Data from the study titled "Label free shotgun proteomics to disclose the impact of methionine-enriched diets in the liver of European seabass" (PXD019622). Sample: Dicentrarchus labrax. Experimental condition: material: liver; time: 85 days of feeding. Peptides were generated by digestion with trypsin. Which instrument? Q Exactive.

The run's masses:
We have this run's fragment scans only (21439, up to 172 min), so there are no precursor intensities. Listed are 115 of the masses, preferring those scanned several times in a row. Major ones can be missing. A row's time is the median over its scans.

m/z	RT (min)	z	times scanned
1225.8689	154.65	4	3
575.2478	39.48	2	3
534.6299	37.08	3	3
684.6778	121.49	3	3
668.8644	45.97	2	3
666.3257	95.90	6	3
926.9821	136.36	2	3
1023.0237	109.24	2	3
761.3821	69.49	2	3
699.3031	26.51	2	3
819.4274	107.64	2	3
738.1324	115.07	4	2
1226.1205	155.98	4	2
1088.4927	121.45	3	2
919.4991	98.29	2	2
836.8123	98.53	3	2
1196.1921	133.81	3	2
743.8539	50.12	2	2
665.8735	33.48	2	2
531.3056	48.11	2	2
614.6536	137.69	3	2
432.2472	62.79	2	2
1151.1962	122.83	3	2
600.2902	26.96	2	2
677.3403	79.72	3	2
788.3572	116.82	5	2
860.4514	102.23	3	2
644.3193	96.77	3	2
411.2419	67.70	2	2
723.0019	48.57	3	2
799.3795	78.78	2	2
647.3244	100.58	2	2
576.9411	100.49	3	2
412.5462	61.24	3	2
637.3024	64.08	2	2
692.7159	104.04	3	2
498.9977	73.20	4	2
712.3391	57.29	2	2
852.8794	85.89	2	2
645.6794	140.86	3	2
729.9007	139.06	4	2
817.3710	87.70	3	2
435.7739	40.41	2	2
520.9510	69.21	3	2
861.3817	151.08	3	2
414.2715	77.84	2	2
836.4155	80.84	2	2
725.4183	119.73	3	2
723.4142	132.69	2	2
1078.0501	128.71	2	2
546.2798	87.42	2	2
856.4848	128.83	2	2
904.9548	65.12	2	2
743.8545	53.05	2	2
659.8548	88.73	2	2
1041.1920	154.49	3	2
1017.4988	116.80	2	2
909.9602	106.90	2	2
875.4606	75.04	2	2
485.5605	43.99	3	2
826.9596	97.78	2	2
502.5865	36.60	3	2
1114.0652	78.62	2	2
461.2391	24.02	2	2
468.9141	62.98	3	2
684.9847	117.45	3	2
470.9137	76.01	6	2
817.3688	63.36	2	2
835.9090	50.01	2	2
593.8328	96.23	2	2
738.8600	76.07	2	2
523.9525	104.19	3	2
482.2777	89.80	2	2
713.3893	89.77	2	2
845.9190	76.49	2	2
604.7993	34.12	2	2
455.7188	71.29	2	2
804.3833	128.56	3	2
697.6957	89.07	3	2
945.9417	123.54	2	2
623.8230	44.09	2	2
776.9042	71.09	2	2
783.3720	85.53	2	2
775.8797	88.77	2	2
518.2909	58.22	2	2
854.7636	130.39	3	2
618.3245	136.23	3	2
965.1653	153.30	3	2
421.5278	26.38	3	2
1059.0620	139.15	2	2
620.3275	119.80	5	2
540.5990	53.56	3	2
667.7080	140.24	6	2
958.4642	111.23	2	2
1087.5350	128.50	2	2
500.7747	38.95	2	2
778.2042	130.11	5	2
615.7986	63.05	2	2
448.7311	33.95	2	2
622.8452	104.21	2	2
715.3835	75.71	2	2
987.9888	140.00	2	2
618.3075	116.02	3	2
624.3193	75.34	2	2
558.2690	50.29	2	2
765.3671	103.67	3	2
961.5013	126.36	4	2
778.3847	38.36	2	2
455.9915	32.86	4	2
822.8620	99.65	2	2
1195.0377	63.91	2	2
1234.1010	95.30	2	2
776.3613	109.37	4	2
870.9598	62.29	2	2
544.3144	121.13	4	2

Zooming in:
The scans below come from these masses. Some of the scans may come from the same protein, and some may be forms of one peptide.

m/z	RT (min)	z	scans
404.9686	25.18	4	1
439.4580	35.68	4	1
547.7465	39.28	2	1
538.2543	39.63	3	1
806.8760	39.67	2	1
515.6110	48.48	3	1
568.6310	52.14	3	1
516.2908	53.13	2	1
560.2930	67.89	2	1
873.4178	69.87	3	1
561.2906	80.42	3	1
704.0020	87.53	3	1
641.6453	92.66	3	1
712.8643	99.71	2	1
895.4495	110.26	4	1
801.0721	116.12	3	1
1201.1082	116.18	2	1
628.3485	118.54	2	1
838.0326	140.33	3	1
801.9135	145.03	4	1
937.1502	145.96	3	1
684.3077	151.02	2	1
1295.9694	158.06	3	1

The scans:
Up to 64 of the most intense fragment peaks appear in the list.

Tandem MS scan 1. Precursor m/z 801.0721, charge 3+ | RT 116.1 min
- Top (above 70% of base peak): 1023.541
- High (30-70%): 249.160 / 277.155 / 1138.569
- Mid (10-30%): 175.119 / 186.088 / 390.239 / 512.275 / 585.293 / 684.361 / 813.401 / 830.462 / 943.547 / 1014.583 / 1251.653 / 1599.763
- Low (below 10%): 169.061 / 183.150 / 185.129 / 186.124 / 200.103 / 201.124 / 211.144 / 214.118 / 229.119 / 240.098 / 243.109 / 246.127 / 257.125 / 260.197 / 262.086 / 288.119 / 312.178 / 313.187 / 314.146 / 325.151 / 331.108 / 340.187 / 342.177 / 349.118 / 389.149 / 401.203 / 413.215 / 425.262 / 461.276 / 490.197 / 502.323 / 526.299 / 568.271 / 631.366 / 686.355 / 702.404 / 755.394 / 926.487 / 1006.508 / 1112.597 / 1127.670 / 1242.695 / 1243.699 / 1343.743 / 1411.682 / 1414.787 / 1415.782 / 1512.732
Plausible peptides:
#1 YLLAQNVSTC(cam)IDPLEVC(cam)LHR (almost certain)
From: Bleomycin hydrolase (A0A8C4E6G3)
Fragment ions:
* 175.119 = y1
* 183.150 = PL-CO internal
* 185.129 = LA internal
* 186.124 = NV-CO internal
* 200.103 = AQ internal
* 201.124 = ID-CO internal
* 211.144 = PL internal
* 214.118 = NV internal
* 229.119 = ID internal
* 243.109 = QN internal
* 249.160 = a2
* 262.086 = TC(cam) internal
* 277.155 = b2
* 312.178 = y2
* 313.187 = LAQ internal
* 314.146 = AQN internal
* 331.108 = STC(cam)-H2O internal
* 340.187 = PLE internal
* 342.177 = QNV internal
* 349.118 = STC(cam) internal
* 389.149 = C(cam)ID internal
* 390.239 = b3
* 413.215 = AQNV internal
* 425.262 = y3
* 461.276 = b4
* 490.197 = TC(cam)ID internal
* 512.275 = y8^2+
* 568.271 = y4-NH3
* 585.293 = y4
* 684.361 = y5
* 686.355 = b6-NH3
* 813.401 = y6
* 926.487 = y7
* 1023.541 = y8
* 1138.569 = y9
* 1251.653 = y10
* 1411.682 = y11
* 1512.732 = y12
* 1599.763 = y13
Another precursor seems to contribute: GQATDIAIQAEEILK, 2+, precursor 800.43. Ions: b2 186.088, b3 257.125, y2 260.197, y4 502.323, y5 631.366, y6 702.404, y7 830.462, y8 943.547, y9 1014.583, y10 1127.670, y11 1242.695, y12 1343.743, y13 1414.787

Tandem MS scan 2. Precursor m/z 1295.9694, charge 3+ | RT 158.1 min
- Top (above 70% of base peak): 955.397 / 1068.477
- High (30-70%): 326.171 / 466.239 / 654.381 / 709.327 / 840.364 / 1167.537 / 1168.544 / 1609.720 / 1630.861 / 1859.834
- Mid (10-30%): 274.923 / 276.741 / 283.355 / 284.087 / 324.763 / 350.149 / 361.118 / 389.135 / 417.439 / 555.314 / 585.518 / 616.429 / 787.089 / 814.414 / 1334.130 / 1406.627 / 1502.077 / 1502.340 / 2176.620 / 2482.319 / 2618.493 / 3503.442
Plausible peptides:
#1 DVLNLVYLC(cam)EALNLPEVASYWQQVIDMNEYQR (highly likely)
From: UDP-glucose 6-dehydrogenase (ugdh, A0A8C4ITG8)
Fragment ions:
* 326.171 = PEV internal
* 350.149 = YW internal
* 361.118 = C(cam)EA internal
* 466.239 = y3
* 555.314 = b5
* 654.381 = b6
* 709.327 = y5
* 840.364 = y6
* 955.397 = y7
* 1068.477 = y8
* 1167.537 = y9
* 1168.544 = y9 isotope
* 1334.130 = y22^2+
* 1406.627 = y11-NH3
* 1609.720 = y12
* 1630.861 = b14
* 1859.834 = y14

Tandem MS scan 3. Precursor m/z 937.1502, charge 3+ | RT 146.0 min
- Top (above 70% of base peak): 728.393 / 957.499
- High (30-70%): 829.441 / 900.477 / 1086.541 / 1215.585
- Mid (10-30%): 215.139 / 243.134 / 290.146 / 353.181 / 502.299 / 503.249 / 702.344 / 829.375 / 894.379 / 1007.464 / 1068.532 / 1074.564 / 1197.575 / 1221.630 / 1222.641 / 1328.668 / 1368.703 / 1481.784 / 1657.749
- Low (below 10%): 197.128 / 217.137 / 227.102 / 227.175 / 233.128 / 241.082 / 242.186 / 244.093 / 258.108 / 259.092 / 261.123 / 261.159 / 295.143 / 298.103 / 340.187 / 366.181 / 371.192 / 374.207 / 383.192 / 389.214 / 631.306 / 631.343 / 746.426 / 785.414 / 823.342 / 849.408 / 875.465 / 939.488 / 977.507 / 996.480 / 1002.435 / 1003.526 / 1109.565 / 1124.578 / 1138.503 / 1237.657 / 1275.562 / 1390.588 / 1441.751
Plausible peptides:
#1 MLKPYLEQAFFLLEEGATPELVDR (almost certain)
From: Peroxisomal bifunctional enzyme (ehhadh, A0A8C4NT06)
Fragment ions:
* 215.139 = LE-CO internal
* 217.137 = a2
* 227.102 = PE internal
* 227.175 = LL internal
* 233.128 = PY-CO internal
* 241.082 = EE-H2O internal
* 242.186 = LK internal
* 243.134 = LE internal
* 258.108 = EQ internal
* 259.092 = EE internal
* 261.123 = PY internal
* 261.159 = FL internal
* 290.146 = y2
* 295.143 = FF internal
* 340.187 = PEL internal
* 353.181 = LEQ-H2O internal
* 366.181 = AFF internal
* 371.192 = LEQ internal
* 374.207 = PYL internal
* 389.214 = y3
* 502.299 = y4
* 503.249 = PYLE internal
* 631.306 = PYLEQ internal
* 631.343 = y5
* 702.344 = PYLEQA internal
* 728.393 = y6
* 746.426 = b6
* 829.441 = y7
* 875.465 = b7
* 900.477 = y8
* 939.488 = y9-H2O
* 957.499 = y9
* 1003.526 = b8
* 1068.532 = y10-H2O
* 1074.564 = b9
* 1086.541 = y10
* 1197.575 = y11-H2O
* 1215.585 = y11
* 1221.630 = b10
* 1222.641 = b10 isotope
* 1328.668 = y12
* 1368.703 = b11
* 1441.751 = y13
* 1481.784 = b12

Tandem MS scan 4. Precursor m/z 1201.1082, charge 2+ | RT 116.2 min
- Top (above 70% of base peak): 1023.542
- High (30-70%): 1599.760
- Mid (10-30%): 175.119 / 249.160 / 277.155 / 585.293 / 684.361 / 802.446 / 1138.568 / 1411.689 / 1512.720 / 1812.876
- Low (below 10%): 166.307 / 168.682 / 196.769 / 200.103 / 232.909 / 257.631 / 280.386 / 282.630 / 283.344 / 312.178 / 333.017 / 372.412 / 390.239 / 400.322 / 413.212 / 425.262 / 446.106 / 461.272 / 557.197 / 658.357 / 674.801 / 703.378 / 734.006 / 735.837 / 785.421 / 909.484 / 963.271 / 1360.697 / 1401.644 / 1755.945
The same neutral mass as scan 1, at another charge and at about the same time. Recurring here: scan 1's y3, y4, y5, y8, y9, y11, y12 and y13.
Plausible peptides:
#1 YLLAQNVSTC(cam)IDPLEVC(cam)LHR (almost certain)
From: Bleomycin hydrolase (A0A8C4E6G3)
Fragment ions:
* 175.119 = y1
* 200.103 = AQ internal
* 249.160 = a2
* 277.155 = b2
* 312.178 = y2
* 390.239 = b3
* 413.212 = AQNV internal
* 425.262 = y3
* 461.272 = b4
* 585.293 = y4
* 684.361 = y5
* 703.378 = b6
* 785.421 = b7-NH3
* 802.446 = b7
* 1023.542 = y8
* 1138.568 = y9
* 1411.689 = y11
* 1512.720 = y12
* 1599.760 = y13
* 1812.876 = y15

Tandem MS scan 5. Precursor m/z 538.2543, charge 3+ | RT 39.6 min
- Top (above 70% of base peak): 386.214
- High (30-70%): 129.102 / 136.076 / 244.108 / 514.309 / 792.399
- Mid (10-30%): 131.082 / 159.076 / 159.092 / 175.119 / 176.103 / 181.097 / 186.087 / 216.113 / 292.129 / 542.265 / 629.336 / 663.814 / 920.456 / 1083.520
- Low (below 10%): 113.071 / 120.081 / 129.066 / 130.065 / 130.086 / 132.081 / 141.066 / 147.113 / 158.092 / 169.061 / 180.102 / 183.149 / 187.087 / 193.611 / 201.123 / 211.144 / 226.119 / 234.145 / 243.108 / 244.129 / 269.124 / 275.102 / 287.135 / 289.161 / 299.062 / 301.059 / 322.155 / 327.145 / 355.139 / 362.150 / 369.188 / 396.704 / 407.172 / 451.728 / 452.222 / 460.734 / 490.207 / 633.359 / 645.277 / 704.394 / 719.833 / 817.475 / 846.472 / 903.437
Plausible peptides:
#1 TGQGWYQYDKPGGR (almost certain)
From: Peroxisomal bifunctional enzyme (ehhadh, A0A8C4NT06)
Fragment ions:
* 131.082 = a2
* 136.076 = immonium Y
* 141.066 = b2-H2O
* 158.092 = y1-NH3
* 159.076 = b2
* 159.092 = immonium W
* 175.119 = y1
* 186.087 = GQ internal
* 193.611 = y4^2+
* 216.113 = GW-CO internal
* 243.108 = GQG internal
* 244.108 = GW internal
* 244.129 = DK internal
* 269.124 = b3-H2O
* 287.135 = b3
* 289.161 = y3
* 292.129 = YQ internal
* 369.188 = y4-NH3
* 386.214 = y4
* 396.704 = y7^2+
* 407.172 = GWY internal
* 451.728 = y8-H2O^2+
* 452.222 = y8-NH3^2+
* 460.734 = y8^2+
* 514.309 = y5
* 542.265 = y9^2+
* 629.336 = y6
* 663.814 = y11^2+
* 792.399 = y7
* 903.437 = y8-NH3
* 920.456 = y8
* 1083.520 = y9

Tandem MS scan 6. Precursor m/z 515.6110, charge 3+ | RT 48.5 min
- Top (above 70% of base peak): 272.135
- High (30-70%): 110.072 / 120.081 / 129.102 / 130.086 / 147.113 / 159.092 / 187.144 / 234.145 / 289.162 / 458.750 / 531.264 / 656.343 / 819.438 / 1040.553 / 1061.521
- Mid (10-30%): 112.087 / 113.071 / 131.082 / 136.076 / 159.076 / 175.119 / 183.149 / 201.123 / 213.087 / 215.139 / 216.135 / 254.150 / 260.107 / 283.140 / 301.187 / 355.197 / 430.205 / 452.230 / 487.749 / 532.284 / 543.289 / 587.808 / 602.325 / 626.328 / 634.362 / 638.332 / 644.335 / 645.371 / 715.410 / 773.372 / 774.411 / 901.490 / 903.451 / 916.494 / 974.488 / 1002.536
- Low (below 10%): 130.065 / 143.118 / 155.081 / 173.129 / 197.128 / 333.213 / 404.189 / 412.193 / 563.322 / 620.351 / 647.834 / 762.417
Plausible peptides:
#1 RN(deam)GTITWLRPDSK (almost certain)
From: S-adenosylmethionine synthase (mat1a, A0A8C4D990)
Fragment ions:
* 112.087 = immonium R-NH3
* 129.102 = y1-H2O
* 130.086 = y1-NH3
* 147.113 = y1
* 159.092 = immonium W
* 216.135 = y2-H2O
* 234.145 = y2
* 272.135 = b2
* 412.193 = b4-H2O
* 430.205 = b4
* 543.289 = b5
* 602.325 = y5
* 626.328 = b6-H2O
* 644.335 = b6
* 647.834 = b11-NH3^2+
* 656.343 = b11^2+
* 715.410 = y6
* 901.490 = y7
* 1002.536 = y8

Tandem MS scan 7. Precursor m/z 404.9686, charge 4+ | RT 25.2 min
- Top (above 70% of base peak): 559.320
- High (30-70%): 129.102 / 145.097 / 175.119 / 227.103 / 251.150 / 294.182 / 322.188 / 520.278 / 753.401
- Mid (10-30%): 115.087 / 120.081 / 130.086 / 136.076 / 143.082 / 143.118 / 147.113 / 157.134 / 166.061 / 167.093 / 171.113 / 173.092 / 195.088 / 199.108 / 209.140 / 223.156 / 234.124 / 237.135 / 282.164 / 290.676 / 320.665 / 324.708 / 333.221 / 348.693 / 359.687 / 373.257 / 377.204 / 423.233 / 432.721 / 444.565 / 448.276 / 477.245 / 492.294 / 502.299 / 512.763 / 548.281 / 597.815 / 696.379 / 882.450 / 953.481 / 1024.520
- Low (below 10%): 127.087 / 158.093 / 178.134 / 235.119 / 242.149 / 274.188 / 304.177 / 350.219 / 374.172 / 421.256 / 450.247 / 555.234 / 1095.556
Plausible peptides:
#1 TALHVAAAEGHGEVVR (almost certain)
From: a variant or close relative of glutaminase (glsb, A0A8C4I5P8)
Fragment ions:
* 115.087 = AA-CO internal
* 143.082 = AA internal
* 143.118 = VA-CO internal
* 145.097 = a2
* 158.093 = y1-NH3
* 167.093 = GH-CO internal
* 171.113 = VA internal
* 173.092 = b2
* 175.119 = y1
* 195.088 = GH internal
* 209.140 = HV-CO internal
* 223.156 = LH-CO internal
* 237.135 = HV internal
* 242.149 = VAA internal
* 251.150 = LH internal
* 274.188 = y2
* 322.188 = ALH internal
* 348.693 = y6^2+
* 350.219 = LHV internal
* 373.257 = y3
* 377.204 = y7^2+
* 421.256 = ALHV internal
* 423.233 = b4
* 432.721 = y8-H2O^2+
* 444.565 = y13^3+
* 477.245 = y9^2+
* 502.299 = y4
* 512.763 = y10^2+
* 548.281 = y11^2+
* 559.320 = y5
* 597.815 = y12^2+
* 696.379 = y6
* 753.401 = y7
* 882.450 = y8
* 953.481 = y9
* 1024.520 = y10
* 1095.556 = y11

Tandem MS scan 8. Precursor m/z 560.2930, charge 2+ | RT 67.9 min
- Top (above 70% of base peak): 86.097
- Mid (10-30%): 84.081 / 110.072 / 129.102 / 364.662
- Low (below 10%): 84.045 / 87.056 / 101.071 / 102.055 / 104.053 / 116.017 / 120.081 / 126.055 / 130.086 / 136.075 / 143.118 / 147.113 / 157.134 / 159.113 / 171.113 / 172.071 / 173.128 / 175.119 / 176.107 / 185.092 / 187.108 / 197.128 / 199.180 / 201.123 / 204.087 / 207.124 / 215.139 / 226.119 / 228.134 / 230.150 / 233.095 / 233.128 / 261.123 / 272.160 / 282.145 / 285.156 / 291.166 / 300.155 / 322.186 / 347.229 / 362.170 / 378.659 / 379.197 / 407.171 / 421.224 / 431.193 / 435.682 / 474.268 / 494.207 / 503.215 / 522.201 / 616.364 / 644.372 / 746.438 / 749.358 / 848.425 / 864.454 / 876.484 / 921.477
Plausible peptides:
#1 TGLVTTAWDR (highly likely)
From: DCC-interacting protein 13-beta (A0A8P4KBC0)
Fragment ions:
* 86.097 = immonium L/I
* 175.119 = y1
* 272.160 = b3
* 749.358 = y6
* 848.425 = y7

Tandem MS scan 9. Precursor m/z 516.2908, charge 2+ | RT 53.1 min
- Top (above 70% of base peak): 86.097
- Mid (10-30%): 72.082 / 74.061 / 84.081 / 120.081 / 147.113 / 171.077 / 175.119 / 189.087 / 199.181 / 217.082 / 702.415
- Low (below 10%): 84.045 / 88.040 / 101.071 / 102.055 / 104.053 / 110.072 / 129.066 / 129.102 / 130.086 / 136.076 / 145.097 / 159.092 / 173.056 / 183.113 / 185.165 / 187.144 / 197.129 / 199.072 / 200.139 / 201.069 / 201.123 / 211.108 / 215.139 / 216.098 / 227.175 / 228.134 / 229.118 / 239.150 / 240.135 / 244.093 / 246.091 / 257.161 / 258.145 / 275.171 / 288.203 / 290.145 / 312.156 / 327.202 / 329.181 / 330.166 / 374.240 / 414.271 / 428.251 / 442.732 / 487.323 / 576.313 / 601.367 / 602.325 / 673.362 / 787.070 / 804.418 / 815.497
Plausible peptides:
#1 TDLTNIVQK (almost certain)
From: Prominin 1 b (A0A8C4I9I1)
Fragment ions:
* 72.082 = immonium V
* 74.061 = a1
* 84.045 = immonium Q-NH3
* 84.081 = immonium K-NH3
* 86.097 = immonium L/I
* 88.040 = immonium D
* 101.071 = immonium Q
* 129.102 = y1-H2O
* 130.086 = y1-NH3
* 147.113 = y1
* 187.144 = LT-CO internal
* 189.087 = a2
* 197.129 = LT-H2O internal
* 199.072 = b2-H2O
* 200.139 = NI-CO internal
* 201.123 = DL-CO internal
* 215.139 = LT internal
* 216.098 = TN internal
* 217.082 = b2
* 228.134 = NI internal
* 229.118 = DL internal
* 257.161 = y2-H2O
* 258.145 = y2-NH3
* 275.171 = y2
* 312.156 = b3-H2O
* 327.202 = NIV internal
* 329.181 = LTN internal
* 330.166 = b3
* 374.240 = y3
* 428.251 = TNIV internal
* 487.323 = y4
* 601.367 = y5
* 702.415 = y6
* 815.497 = y7

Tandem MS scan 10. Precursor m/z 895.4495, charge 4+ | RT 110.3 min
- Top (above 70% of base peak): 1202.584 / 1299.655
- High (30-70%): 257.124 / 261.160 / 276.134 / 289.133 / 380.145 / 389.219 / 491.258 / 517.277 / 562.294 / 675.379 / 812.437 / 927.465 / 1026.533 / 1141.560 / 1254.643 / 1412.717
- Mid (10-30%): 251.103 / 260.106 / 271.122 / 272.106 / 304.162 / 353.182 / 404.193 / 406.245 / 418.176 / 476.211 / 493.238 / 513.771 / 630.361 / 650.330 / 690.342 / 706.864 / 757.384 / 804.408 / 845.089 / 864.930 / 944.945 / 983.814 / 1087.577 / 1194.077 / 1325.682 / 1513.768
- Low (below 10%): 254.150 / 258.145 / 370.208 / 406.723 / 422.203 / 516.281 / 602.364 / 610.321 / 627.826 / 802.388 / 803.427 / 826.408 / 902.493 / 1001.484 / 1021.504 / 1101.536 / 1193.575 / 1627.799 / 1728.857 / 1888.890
Plausible peptides:
#1 IFQQLSAVC(cam)KPGTFLC(cam)TNTSALDVDHLASQTR (almost certain)
From: Peroxisomal bifunctional enzyme (ehhadh, A0A8C4NT06)
Fragment ions:
* 257.124 = QQ internal
* 258.145 = SAV internal
* 260.106 = VC(cam) internal
* 261.160 = b2
* 276.134 = FQ internal
* 289.133 = C(cam)K internal
* 370.208 = QQL internal
* 389.219 = b3
* 404.193 = FQQ internal
* 406.723 = y7^2+
* 418.176 = SAVC(cam) internal
* 491.258 = y4
* 513.771 = y9^2+
* 516.281 = PGTFL internal
* 517.277 = b4
* 562.294 = y5
* 602.364 = a5
* 627.826 = y11^2+
* 630.361 = b5
* 675.379 = y6
* 706.864 = y13^2+
* 757.384 = y14^2+
* 812.437 = y7
* 864.930 = y16^2+
* 927.465 = y8
* 944.945 = y17^2+
* 983.814 = y27^3+
* 1001.484 = y18^2+
* 1021.504 = y28^3+
* 1026.533 = y9
* 1141.560 = y10
* 1193.575 = y22-H2O^2+
* 1194.077 = y22-NH3^2+
* 1202.584 = y22^2+
* 1254.643 = y11
* 1325.682 = y12
* 1412.717 = y13
* 1513.768 = y14
* 1627.799 = y15
* 1728.857 = y16
* 1888.890 = y17

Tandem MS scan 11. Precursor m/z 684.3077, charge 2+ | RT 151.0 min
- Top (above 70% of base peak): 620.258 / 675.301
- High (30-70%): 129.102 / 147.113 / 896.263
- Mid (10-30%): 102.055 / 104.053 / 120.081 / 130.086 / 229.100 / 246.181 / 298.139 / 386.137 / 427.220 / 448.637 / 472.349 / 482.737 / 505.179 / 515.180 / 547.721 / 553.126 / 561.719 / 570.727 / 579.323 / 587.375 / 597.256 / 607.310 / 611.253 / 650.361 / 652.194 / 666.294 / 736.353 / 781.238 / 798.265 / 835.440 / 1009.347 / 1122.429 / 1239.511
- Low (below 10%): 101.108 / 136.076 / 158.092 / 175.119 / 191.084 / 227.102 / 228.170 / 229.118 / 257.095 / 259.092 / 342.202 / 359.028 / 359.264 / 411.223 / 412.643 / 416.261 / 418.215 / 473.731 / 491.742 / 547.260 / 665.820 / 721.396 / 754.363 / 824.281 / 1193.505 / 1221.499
Plausible peptides: unassigned

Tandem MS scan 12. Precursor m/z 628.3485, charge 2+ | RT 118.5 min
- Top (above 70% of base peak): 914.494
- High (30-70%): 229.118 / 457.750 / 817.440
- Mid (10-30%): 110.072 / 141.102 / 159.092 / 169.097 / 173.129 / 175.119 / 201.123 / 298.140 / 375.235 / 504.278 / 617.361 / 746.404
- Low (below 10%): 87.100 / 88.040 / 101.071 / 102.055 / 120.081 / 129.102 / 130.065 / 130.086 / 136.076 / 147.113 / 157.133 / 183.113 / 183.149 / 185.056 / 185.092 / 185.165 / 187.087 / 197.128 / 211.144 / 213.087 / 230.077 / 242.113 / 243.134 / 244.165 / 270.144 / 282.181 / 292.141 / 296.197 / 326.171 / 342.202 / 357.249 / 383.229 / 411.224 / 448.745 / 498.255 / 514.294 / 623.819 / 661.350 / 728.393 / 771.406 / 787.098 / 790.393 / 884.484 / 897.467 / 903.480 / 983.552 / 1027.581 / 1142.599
Plausible peptides:
#1 LDLPAELESLR (almost certain)
From: Ethanolamine kinase (A0A8P4K323)
Fragment ions:
* 88.040 = immonium D
* 102.055 = immonium E
* 141.102 = PA-CO internal
* 169.097 = PA internal
* 175.119 = y1
* 183.149 = LP-CO internal
* 201.123 = a2
* 211.144 = LP internal
* 229.118 = b2
* 243.134 = EL internal
* 282.181 = LPA internal
* 298.140 = PAE internal
* 326.171 = DLP internal
* 342.202 = b3
* 375.235 = y3
* 411.224 = LPAE internal
* 448.745 = y8-H2O^2+
* 457.750 = y8^2+
* 504.278 = y4
* 514.294 = y9^2+
* 617.361 = y5
* 728.393 = y6-H2O
* 746.404 = y6
* 817.440 = y7
* 897.467 = y8-NH3
* 914.494 = y8
* 1027.581 = y9
* 1142.599 = y10
Another precursor seems to contribute: SKPDFPVIVIEGLDATGK, 3+, precursor 629.35. Ions: y1 147.113, y7 661.350, b7 771.406, y8 790.393, b8 884.484, y9 903.480, b9 983.552

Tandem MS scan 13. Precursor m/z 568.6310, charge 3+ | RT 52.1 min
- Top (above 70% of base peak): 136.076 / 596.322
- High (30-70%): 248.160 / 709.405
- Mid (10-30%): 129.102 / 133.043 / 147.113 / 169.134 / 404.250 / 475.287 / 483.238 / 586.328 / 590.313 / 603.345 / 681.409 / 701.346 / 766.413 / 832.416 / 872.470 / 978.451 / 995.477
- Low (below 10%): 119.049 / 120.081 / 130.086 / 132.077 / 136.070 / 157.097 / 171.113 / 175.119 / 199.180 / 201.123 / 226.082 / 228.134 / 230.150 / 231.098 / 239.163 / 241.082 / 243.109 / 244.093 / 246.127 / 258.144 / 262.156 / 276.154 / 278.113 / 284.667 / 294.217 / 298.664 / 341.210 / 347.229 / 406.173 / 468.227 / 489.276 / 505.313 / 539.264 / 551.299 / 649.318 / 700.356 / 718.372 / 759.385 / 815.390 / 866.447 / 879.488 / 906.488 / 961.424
Plausible peptides: unassigned

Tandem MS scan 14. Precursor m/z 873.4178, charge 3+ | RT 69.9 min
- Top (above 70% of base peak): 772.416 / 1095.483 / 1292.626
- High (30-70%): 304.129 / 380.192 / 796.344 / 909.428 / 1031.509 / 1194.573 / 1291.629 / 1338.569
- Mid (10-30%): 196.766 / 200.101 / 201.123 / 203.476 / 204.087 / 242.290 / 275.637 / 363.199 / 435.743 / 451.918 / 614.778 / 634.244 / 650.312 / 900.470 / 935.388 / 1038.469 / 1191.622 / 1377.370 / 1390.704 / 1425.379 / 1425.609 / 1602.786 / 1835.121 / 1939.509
Plausible peptides:
#1 LEHYHQAHPDVPYMQPC(cam)NLLR (highly likely)
From: Peroxisomal bifunctional enzyme (ehhadh, A0A8C4NT06)
Fragment ions:
* 380.192 = b3
* 614.778 = b10^2+
* 772.416 = y6
* 900.470 = y7
* 1031.509 = y8
* 1194.573 = y9
* 1291.629 = y10
* 1292.626 = y10 isotope
* 1390.704 = y11
* 1602.786 = y13

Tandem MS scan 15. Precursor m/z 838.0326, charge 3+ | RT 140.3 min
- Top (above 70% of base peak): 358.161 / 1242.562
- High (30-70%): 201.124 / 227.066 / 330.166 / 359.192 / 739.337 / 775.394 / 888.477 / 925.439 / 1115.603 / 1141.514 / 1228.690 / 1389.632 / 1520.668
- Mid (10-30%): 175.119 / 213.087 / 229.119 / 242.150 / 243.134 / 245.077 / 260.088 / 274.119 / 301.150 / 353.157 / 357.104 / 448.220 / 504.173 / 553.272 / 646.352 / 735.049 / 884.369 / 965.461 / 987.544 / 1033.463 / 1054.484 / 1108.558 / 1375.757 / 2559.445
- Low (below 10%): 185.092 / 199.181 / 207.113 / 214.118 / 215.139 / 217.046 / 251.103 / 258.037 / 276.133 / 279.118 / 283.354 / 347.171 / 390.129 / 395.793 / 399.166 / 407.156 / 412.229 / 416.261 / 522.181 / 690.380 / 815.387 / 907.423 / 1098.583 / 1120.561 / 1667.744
Plausible peptides:
#1 (ac)-SDLLDDGSFMFTSESVGEGHPDK (almost certain)
From: S-adenosylmethionine synthase (mat1a, A0A8C4D990)
Fragment ions:
* 185.092 = PD-CO internal
* 201.124 = DL-CO internal
* 213.087 = PD internal
* 227.066 = b2-H2O
* 229.119 = DL internal
* 245.077 = b2
* 260.088 = DGS internal
* 279.118 = FM internal
* 330.166 = a3
* 358.161 = b3
* 359.192 = y3
* 407.156 = DGSF internal
* 553.272 = y5
* 739.337 = y7
* 907.423 = y9-H2O
* 925.439 = y9
* 1054.484 = y10
* 1141.514 = y11
* 1242.562 = y12
* 1389.632 = y13
* 1520.668 = y14
* 1667.744 = y15

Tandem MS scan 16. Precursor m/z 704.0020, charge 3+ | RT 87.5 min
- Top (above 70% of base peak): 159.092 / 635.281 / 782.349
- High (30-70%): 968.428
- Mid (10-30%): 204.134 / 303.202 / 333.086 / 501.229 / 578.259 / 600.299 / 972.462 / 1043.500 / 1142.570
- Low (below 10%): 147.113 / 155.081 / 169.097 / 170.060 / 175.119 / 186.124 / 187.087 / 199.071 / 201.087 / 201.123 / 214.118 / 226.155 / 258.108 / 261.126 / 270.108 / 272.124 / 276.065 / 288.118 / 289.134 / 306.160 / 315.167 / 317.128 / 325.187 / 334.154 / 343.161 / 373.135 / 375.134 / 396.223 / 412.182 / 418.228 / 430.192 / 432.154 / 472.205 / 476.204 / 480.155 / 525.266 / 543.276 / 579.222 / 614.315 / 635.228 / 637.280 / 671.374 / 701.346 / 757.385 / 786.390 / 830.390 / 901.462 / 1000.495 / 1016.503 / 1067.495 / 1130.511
Plausible peptides:
#1 AAAESIKDGEAVWFGC(cam)DVGK (almost certain)
From: Bleomycin hydrolase (A0A8C4E6G3)
Fragment ions:
* 147.113 = y1
* 159.092 = immonium W
* 186.124 = a3
* 201.087 = AE internal
* 201.123 = SI internal
* 204.134 = y2
* 214.118 = b3
* 258.108 = GEA internal
* 270.108 = AES-H2O internal
* 272.124 = AAE internal
* 276.065 = C(cam)D internal
* 288.118 = AES internal
* 303.202 = y3
* 306.160 = WF-CO internal
* 315.167 = a4
* 333.086 = GC(cam)D internal
* 334.154 = WF internal
* 343.161 = b4
* 373.135 = DGEA internal
* 375.134 = C(cam)DV internal
* 412.182 = b5-H2O
* 418.228 = y4
* 430.192 = b5
* 432.154 = GC(cam)DV internal
* 476.204 = y8-NH3^2+
* 480.155 = FGC(cam)D internal
* 525.266 = b6-H2O
* 543.276 = b6
* 578.259 = y5
* 635.281 = y6
* 671.374 = b7
* 782.349 = y7
* 968.428 = y8
* 972.462 = b10
* 1043.500 = b11
* 1067.495 = y9
* 1142.570 = b12

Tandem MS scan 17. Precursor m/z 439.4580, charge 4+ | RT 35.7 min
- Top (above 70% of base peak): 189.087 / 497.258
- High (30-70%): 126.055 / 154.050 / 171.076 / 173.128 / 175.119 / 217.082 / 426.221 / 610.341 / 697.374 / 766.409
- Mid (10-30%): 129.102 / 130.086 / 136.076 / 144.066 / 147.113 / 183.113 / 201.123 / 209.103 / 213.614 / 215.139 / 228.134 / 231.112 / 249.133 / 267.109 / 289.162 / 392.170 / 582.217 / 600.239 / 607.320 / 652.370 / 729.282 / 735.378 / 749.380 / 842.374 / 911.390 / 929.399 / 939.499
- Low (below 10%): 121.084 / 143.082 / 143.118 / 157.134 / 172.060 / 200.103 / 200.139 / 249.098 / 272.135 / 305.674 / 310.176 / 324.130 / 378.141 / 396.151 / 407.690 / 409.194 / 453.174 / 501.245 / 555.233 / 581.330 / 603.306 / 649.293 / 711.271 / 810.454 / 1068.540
Plausible peptides:
#1 SEFGEHEEISLAHNR (almost certain)
From: Methylmalonyl-CoA mutase, mitochondrial (mmut, A0A8C4I3N6)
Fragment ions:
* 173.128 = IS-CO internal
* 175.119 = y1
* 183.113 = IS-H2O internal
* 189.087 = a2
* 201.123 = IS internal
* 209.103 = AH internal
* 213.614 = y3^2+
* 217.082 = b2
* 249.098 = EH-H2O internal
* 249.133 = y4^2+
* 267.109 = EH internal
* 272.135 = y2-NH3
* 289.162 = y2
* 305.674 = y5^2+
* 324.130 = GEH internal
* 378.141 = EHE-H2O internal
* 396.151 = EHE internal
* 409.194 = y3-NH3
* 426.221 = y3
* 453.174 = GEHE internal
* 497.258 = y4
* 603.306 = y10^2+
* 610.341 = y5
* 697.374 = y6
* 810.454 = y7
* 939.499 = y8
* 1068.540 = y9

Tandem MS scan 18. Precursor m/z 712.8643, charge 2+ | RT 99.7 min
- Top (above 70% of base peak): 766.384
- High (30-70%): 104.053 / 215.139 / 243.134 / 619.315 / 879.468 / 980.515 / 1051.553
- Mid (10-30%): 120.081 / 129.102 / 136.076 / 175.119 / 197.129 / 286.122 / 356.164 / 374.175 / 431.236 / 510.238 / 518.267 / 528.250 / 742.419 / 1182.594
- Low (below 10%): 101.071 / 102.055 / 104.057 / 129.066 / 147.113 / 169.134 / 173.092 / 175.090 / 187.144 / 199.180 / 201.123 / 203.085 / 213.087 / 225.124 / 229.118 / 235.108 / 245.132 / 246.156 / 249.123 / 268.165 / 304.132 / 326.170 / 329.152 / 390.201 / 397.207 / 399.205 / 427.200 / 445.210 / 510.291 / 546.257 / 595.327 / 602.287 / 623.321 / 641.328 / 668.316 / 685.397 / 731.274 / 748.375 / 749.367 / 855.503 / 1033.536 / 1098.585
Plausible peptides:
#1 ELMATLFTSGQAR (almost certain)
From: Peroxisomal bifunctional enzyme (ehhadh, A0A8C4NT06)
Fragment ions:
* 101.071 = immonium Q
* 102.055 = a1
* 104.053 = immonium M
* 120.081 = immonium F
* 173.092 = AT internal
* 175.090 = MA-CO internal
* 175.119 = y1
* 203.085 = MA internal
* 215.139 = a2
* 225.124 = b2-H2O
* 243.134 = b2
* 245.132 = LM internal
* 246.156 = y2
* 249.123 = FT internal
* 286.122 = MAT-H2O internal
* 304.132 = MAT internal
* 356.164 = b3-H2O
* 374.175 = b3
* 427.200 = b4-H2O
* 431.236 = y4
* 445.210 = b4
* 518.267 = y5
* 528.250 = b5-H2O
* 546.257 = b5
* 602.287 = y6-NH3
* 619.315 = y6
* 641.328 = b6-H2O
* 748.375 = y7-H2O
* 766.384 = y7
* 879.468 = y8
* 980.515 = y9
* 1033.536 = y10-H2O
* 1051.553 = y10
* 1182.594 = y11

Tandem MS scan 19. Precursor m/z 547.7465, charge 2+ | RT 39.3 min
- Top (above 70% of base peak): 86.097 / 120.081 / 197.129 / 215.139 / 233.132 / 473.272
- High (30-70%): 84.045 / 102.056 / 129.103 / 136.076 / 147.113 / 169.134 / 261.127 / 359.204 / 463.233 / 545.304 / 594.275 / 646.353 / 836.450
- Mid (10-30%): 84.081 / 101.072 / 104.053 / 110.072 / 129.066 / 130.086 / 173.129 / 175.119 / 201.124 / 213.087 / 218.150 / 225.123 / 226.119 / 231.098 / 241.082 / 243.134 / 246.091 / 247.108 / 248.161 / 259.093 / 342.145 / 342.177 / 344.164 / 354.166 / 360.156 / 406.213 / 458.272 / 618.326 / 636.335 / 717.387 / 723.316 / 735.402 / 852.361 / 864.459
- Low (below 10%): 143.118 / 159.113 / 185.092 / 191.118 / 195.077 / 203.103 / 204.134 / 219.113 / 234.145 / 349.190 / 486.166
Plausible peptides:
#1 EIEEMGGMAK (almost certain)
From: Methylmalonyl-CoA mutase, mitochondrial (mmut, A0A8C4I3N6)
Fragment ions:
* 84.045 = immonium E-H2O
* 84.081 = immonium K-NH3
* 86.097 = immonium L/I
* 102.056 = a1
* 104.053 = immonium M
* 129.103 = y1-H2O
* 130.086 = y1-NH3
* 147.113 = y1
* 201.124 = y2-NH3
* 215.139 = a2
* 218.150 = y2
* 225.123 = b2-H2O
* 243.134 = b2
* 246.091 = MGG internal
* 349.190 = y3
* 354.166 = b3-H2O
* 406.213 = y4
* 463.233 = y5
* 594.275 = y6
* 723.316 = y7
* 852.361 = y8
Another precursor seems to contribute: ETFATSVPSR, 2+, precursor 547.78. Ions: y1 175.119, b2 231.098, y3 359.204, y4 458.272, y5 545.304, y6 646.353, y7 717.387, y8 864.459

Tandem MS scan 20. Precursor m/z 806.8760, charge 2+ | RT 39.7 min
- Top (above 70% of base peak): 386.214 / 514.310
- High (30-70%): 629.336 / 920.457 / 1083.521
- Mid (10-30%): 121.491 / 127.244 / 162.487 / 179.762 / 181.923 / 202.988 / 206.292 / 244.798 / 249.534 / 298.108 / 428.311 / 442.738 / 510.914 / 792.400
Same neutral mass as scan 5, at another charge and at about the same time. The peaks in common include scan 5's y4, y5, y6, y7, y8 and y9.
Plausible peptides:
#1 TGQGWYQYDKPGGR (highly likely)
From: Peroxisomal bifunctional enzyme (ehhadh, A0A8C4NT06)
Fragment ions:
* 386.214 = y4
* 514.310 = y5
* 629.336 = y6
* 792.400 = y7
* 920.457 = y8
* 1083.521 = y9

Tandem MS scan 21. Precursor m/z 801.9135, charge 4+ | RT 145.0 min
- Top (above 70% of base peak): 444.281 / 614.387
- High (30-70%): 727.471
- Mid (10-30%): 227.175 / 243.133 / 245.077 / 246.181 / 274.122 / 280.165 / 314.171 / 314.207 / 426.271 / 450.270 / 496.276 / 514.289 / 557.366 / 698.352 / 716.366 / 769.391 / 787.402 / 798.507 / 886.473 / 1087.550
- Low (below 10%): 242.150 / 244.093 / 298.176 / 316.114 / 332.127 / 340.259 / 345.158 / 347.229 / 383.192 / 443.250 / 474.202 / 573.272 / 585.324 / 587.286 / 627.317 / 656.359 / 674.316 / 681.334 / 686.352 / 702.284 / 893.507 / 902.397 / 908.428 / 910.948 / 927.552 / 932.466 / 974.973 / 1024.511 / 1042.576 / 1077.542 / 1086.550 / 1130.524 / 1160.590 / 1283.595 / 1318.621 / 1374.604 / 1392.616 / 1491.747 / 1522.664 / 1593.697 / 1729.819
Plausible peptides:
#1 TVIEAMAAVFGGTQSLHTNSFDEALGLPTVK (almost certain)
From: Methylmalonyl-CoA mutase, mitochondrial (mmut, A0A8C4I3N6)
Fragment ions:
* 242.150 = AAV internal
* 243.133 = IE internal
* 245.077 = DE internal
* 246.181 = y2
* 274.122 = AMA internal
* 280.165 = PTV-H2O internal
* 298.176 = PTV internal
* 314.171 = IEA internal
* 314.207 = b3
* 316.114 = DEA internal
* 332.127 = EAM internal
* 345.158 = AMAA internal
* 347.229 = y3
* 426.271 = y4-H2O
* 443.250 = b4
* 444.281 = y4
* 496.276 = b5-H2O
* 514.289 = b5
* 557.366 = y5
* 614.387 = y6
* 627.317 = b6-H2O
* 698.352 = b7-H2O
* 716.366 = b7
* 727.471 = y7
* 769.391 = b8-H2O
* 787.402 = b8
* 798.507 = y8
* 886.473 = b9
* 927.552 = y9
* 1042.576 = y10
* 1077.542 = y21-H2O^2+
* 1086.550 = y21^2+

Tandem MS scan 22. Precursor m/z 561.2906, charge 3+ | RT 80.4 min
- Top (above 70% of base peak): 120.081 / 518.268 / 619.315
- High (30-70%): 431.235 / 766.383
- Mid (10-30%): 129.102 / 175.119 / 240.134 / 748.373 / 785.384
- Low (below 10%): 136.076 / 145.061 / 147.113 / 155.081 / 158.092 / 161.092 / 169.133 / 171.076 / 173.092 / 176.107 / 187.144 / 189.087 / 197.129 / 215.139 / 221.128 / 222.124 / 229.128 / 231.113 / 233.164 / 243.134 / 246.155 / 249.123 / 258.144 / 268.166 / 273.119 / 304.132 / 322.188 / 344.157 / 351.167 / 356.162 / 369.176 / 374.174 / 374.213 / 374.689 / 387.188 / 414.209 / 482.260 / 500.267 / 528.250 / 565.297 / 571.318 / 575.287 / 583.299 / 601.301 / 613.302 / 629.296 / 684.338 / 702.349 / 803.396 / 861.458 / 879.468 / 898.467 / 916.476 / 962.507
Compared with scan 18, this peptide measures about 257.14 Da heavier. Recurring here: scan 18's y1, y2, y4, y5, y6, y7 and y8. Moved by the same mass: that scan's b2 to 500.267 (b4 here), b4 to 702.349 (b6 here), b5 to 803.396 (b7 here).
Plausible peptides:
#1 EKELMATLFTSGQAR (almost certain)
From: Peroxisomal bifunctional enzyme (ehhadh, A0A8C4NT06)
Fragment ions:
* 120.081 = immonium F
* 145.061 = SG internal
* 155.081 = AT-H2O internal
* 158.092 = y1-NH3
* 161.092 = TS-CO internal
* 171.076 = TS-H2O internal
* 173.092 = AT internal
* 175.119 = y1
* 187.144 = TL-CO internal
* 189.087 = TS internal
* 197.129 = TL-H2O internal
* 215.139 = TL internal
* 221.128 = FT-CO internal
* 229.128 = y2-NH3
* 231.113 = FT-H2O internal
* 240.134 = b2-H2O
* 243.134 = EL internal
* 246.155 = y2
* 249.123 = FT internal
* 258.144 = b2
* 273.119 = SGQ internal
* 304.132 = MAT internal
* 344.157 = SGQA internal
* 356.162 = ELM-H2O internal
* 369.176 = b3-H2O
* 374.174 = ELM internal
* 374.213 = y3
* 374.689 = y7-H2O^2+
* 387.188 = b3
* 414.209 = y4-NH3
* 431.235 = y4
* 482.260 = b4-H2O
* 500.267 = b4
* 518.268 = y5
* 601.301 = y6-H2O
* 613.302 = b5-H2O
* 619.315 = y6
* 684.338 = b6-H2O
* 702.349 = b6
* 748.373 = y7-H2O
* 766.383 = y7
* 785.384 = b7-H2O
* 803.396 = b7
* 861.458 = y8-H2O
* 879.468 = y8
* 898.467 = b8-H2O
* 916.476 = b8
* 962.507 = y9-H2O

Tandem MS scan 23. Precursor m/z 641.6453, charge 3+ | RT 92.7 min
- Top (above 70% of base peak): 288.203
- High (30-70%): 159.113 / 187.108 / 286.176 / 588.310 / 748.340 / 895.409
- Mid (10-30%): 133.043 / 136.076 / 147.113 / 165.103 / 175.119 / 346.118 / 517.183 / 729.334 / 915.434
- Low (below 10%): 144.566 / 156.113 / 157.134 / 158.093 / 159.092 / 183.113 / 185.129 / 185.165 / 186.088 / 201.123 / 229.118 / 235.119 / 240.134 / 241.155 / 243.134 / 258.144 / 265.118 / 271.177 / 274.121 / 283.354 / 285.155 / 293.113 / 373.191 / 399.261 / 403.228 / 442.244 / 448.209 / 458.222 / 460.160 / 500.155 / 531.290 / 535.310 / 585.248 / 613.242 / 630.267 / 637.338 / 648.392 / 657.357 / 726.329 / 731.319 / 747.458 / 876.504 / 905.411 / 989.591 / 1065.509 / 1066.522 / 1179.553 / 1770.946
Plausible peptides:
#1 SVVIC(cam)GQNGIFC(cam)GGADIR (almost certain)
From: Peroxisomal bifunctional enzyme (ehhadh, A0A8C4NT06)
Fragment ions:
* 133.043 = immonium C(cam)
* 158.093 = y1-NH3
* 159.113 = a2
* 175.119 = y1
* 186.088 = GQ internal
* 187.108 = b2
* 201.123 = DI-CO internal
* 229.118 = DI internal
* 271.177 = y2-NH3
* 274.121 = IC(cam) internal
* 285.155 = NGI internal
* 286.176 = b3
* 288.203 = y2
* 346.118 = C(cam)GQ internal
* 373.191 = VIC(cam) internal
* 399.261 = b4
* 403.228 = y3
* 448.209 = y8^2+
* 460.160 = C(cam)GQN internal
* 531.290 = y5
* 588.310 = y6
* 731.319 = y7-NH3
* 748.340 = y7
* 895.409 = y8
* 915.434 = b9
* 1065.509 = y10
* 1066.522 = y10 isotope
* 1179.553 = y11

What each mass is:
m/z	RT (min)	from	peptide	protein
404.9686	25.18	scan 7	TALHVAAAEGHGEVVR	a variant or close relative of glsb
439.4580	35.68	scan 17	SEFGEHEEISLAHNR	mmut
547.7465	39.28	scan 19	EIEEMGGMAK	mmut
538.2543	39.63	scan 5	TGQGWYQYDKPGGR	ehhadh
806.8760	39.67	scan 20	TGQGWYQYDKPGGR	ehhadh
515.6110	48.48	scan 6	RN(deam)GTITWLRPDSK	mat1a
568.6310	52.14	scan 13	no label	-
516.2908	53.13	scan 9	TDLTNIVQK	Prominin 1 b (A0A8C4I9I1)
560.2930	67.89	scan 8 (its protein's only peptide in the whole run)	TGLVTTAWDR	DCC-interacting protein 13-beta (A0A8P4KBC0) (rests on one peptide)
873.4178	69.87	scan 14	LEHYHQAHPDVPYMQPC(cam)NLLR	ehhadh
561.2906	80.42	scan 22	EKELMATLFTSGQAR	ehhadh
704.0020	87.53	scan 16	AAAESIKDGEAVWFGC(cam)DVGK	Bleomycin hydrolase (A0A8C4E6G3)
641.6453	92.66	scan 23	SVVIC(cam)GQNGIFC(cam)GGADIR	ehhadh
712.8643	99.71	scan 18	ELMATLFTSGQAR	ehhadh
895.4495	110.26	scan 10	IFQQLSAVC(cam)KPGTFLC(cam)TNTSALDVDHLASQTR	ehhadh
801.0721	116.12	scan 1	YLLAQNVSTC(cam)IDPLEVC(cam)LHR	Bleomycin hydrolase (A0A8C4E6G3)
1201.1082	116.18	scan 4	YLLAQNVSTC(cam)IDPLEVC(cam)LHR	Bleomycin hydrolase (A0A8C4E6G3)
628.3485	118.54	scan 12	LDLPAELESLR	Ethanolamine kinase (A0A8P4K323)
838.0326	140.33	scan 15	(ac)-SDLLDDGSFMFTSESVGEGHPDK	mat1a
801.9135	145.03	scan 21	TVIEAMAAVFGGTQSLHTNSFDEALGLPTVK	mmut
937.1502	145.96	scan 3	MLKPYLEQAFFLLEEGATPELVDR	ehhadh
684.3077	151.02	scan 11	no label	-
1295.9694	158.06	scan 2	DVLNLVYLC(cam)EALNLPEVASYWQQVIDMNEYQR	ugdh

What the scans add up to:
- Scans 1, 4 and 16: 2 peptides of Bleomycin hydrolase (A0A8C4E6G3). These scans cover residues 31-50 and 318-337 of its 460 residues.
- Scans 3, 5, 10, 14, 18, 20, 22 and 23: 7 peptides of Peroxisomal bifunctional enzyme (ehhadh, A0A8C4NT06). These scans cover residues 47-64, 251-265, 388-419, 480-503, 571-584 and 675-695 of its 719 residues.
- Scans 6 and 15: 2 peptides of S-adenosylmethionine synthase (mat1a, A0A8C4D990). These scans cover residues 2-24 and 161-173 of its 387 residues.
- Scans 17, 19 and 21: 3 peptides of Methylmalonyl-CoA mutase, mitochondrial (mmut, A0A8C4I3N6). These scans cover residues 374-404, 452-461 and 593-607 of its 754 residues.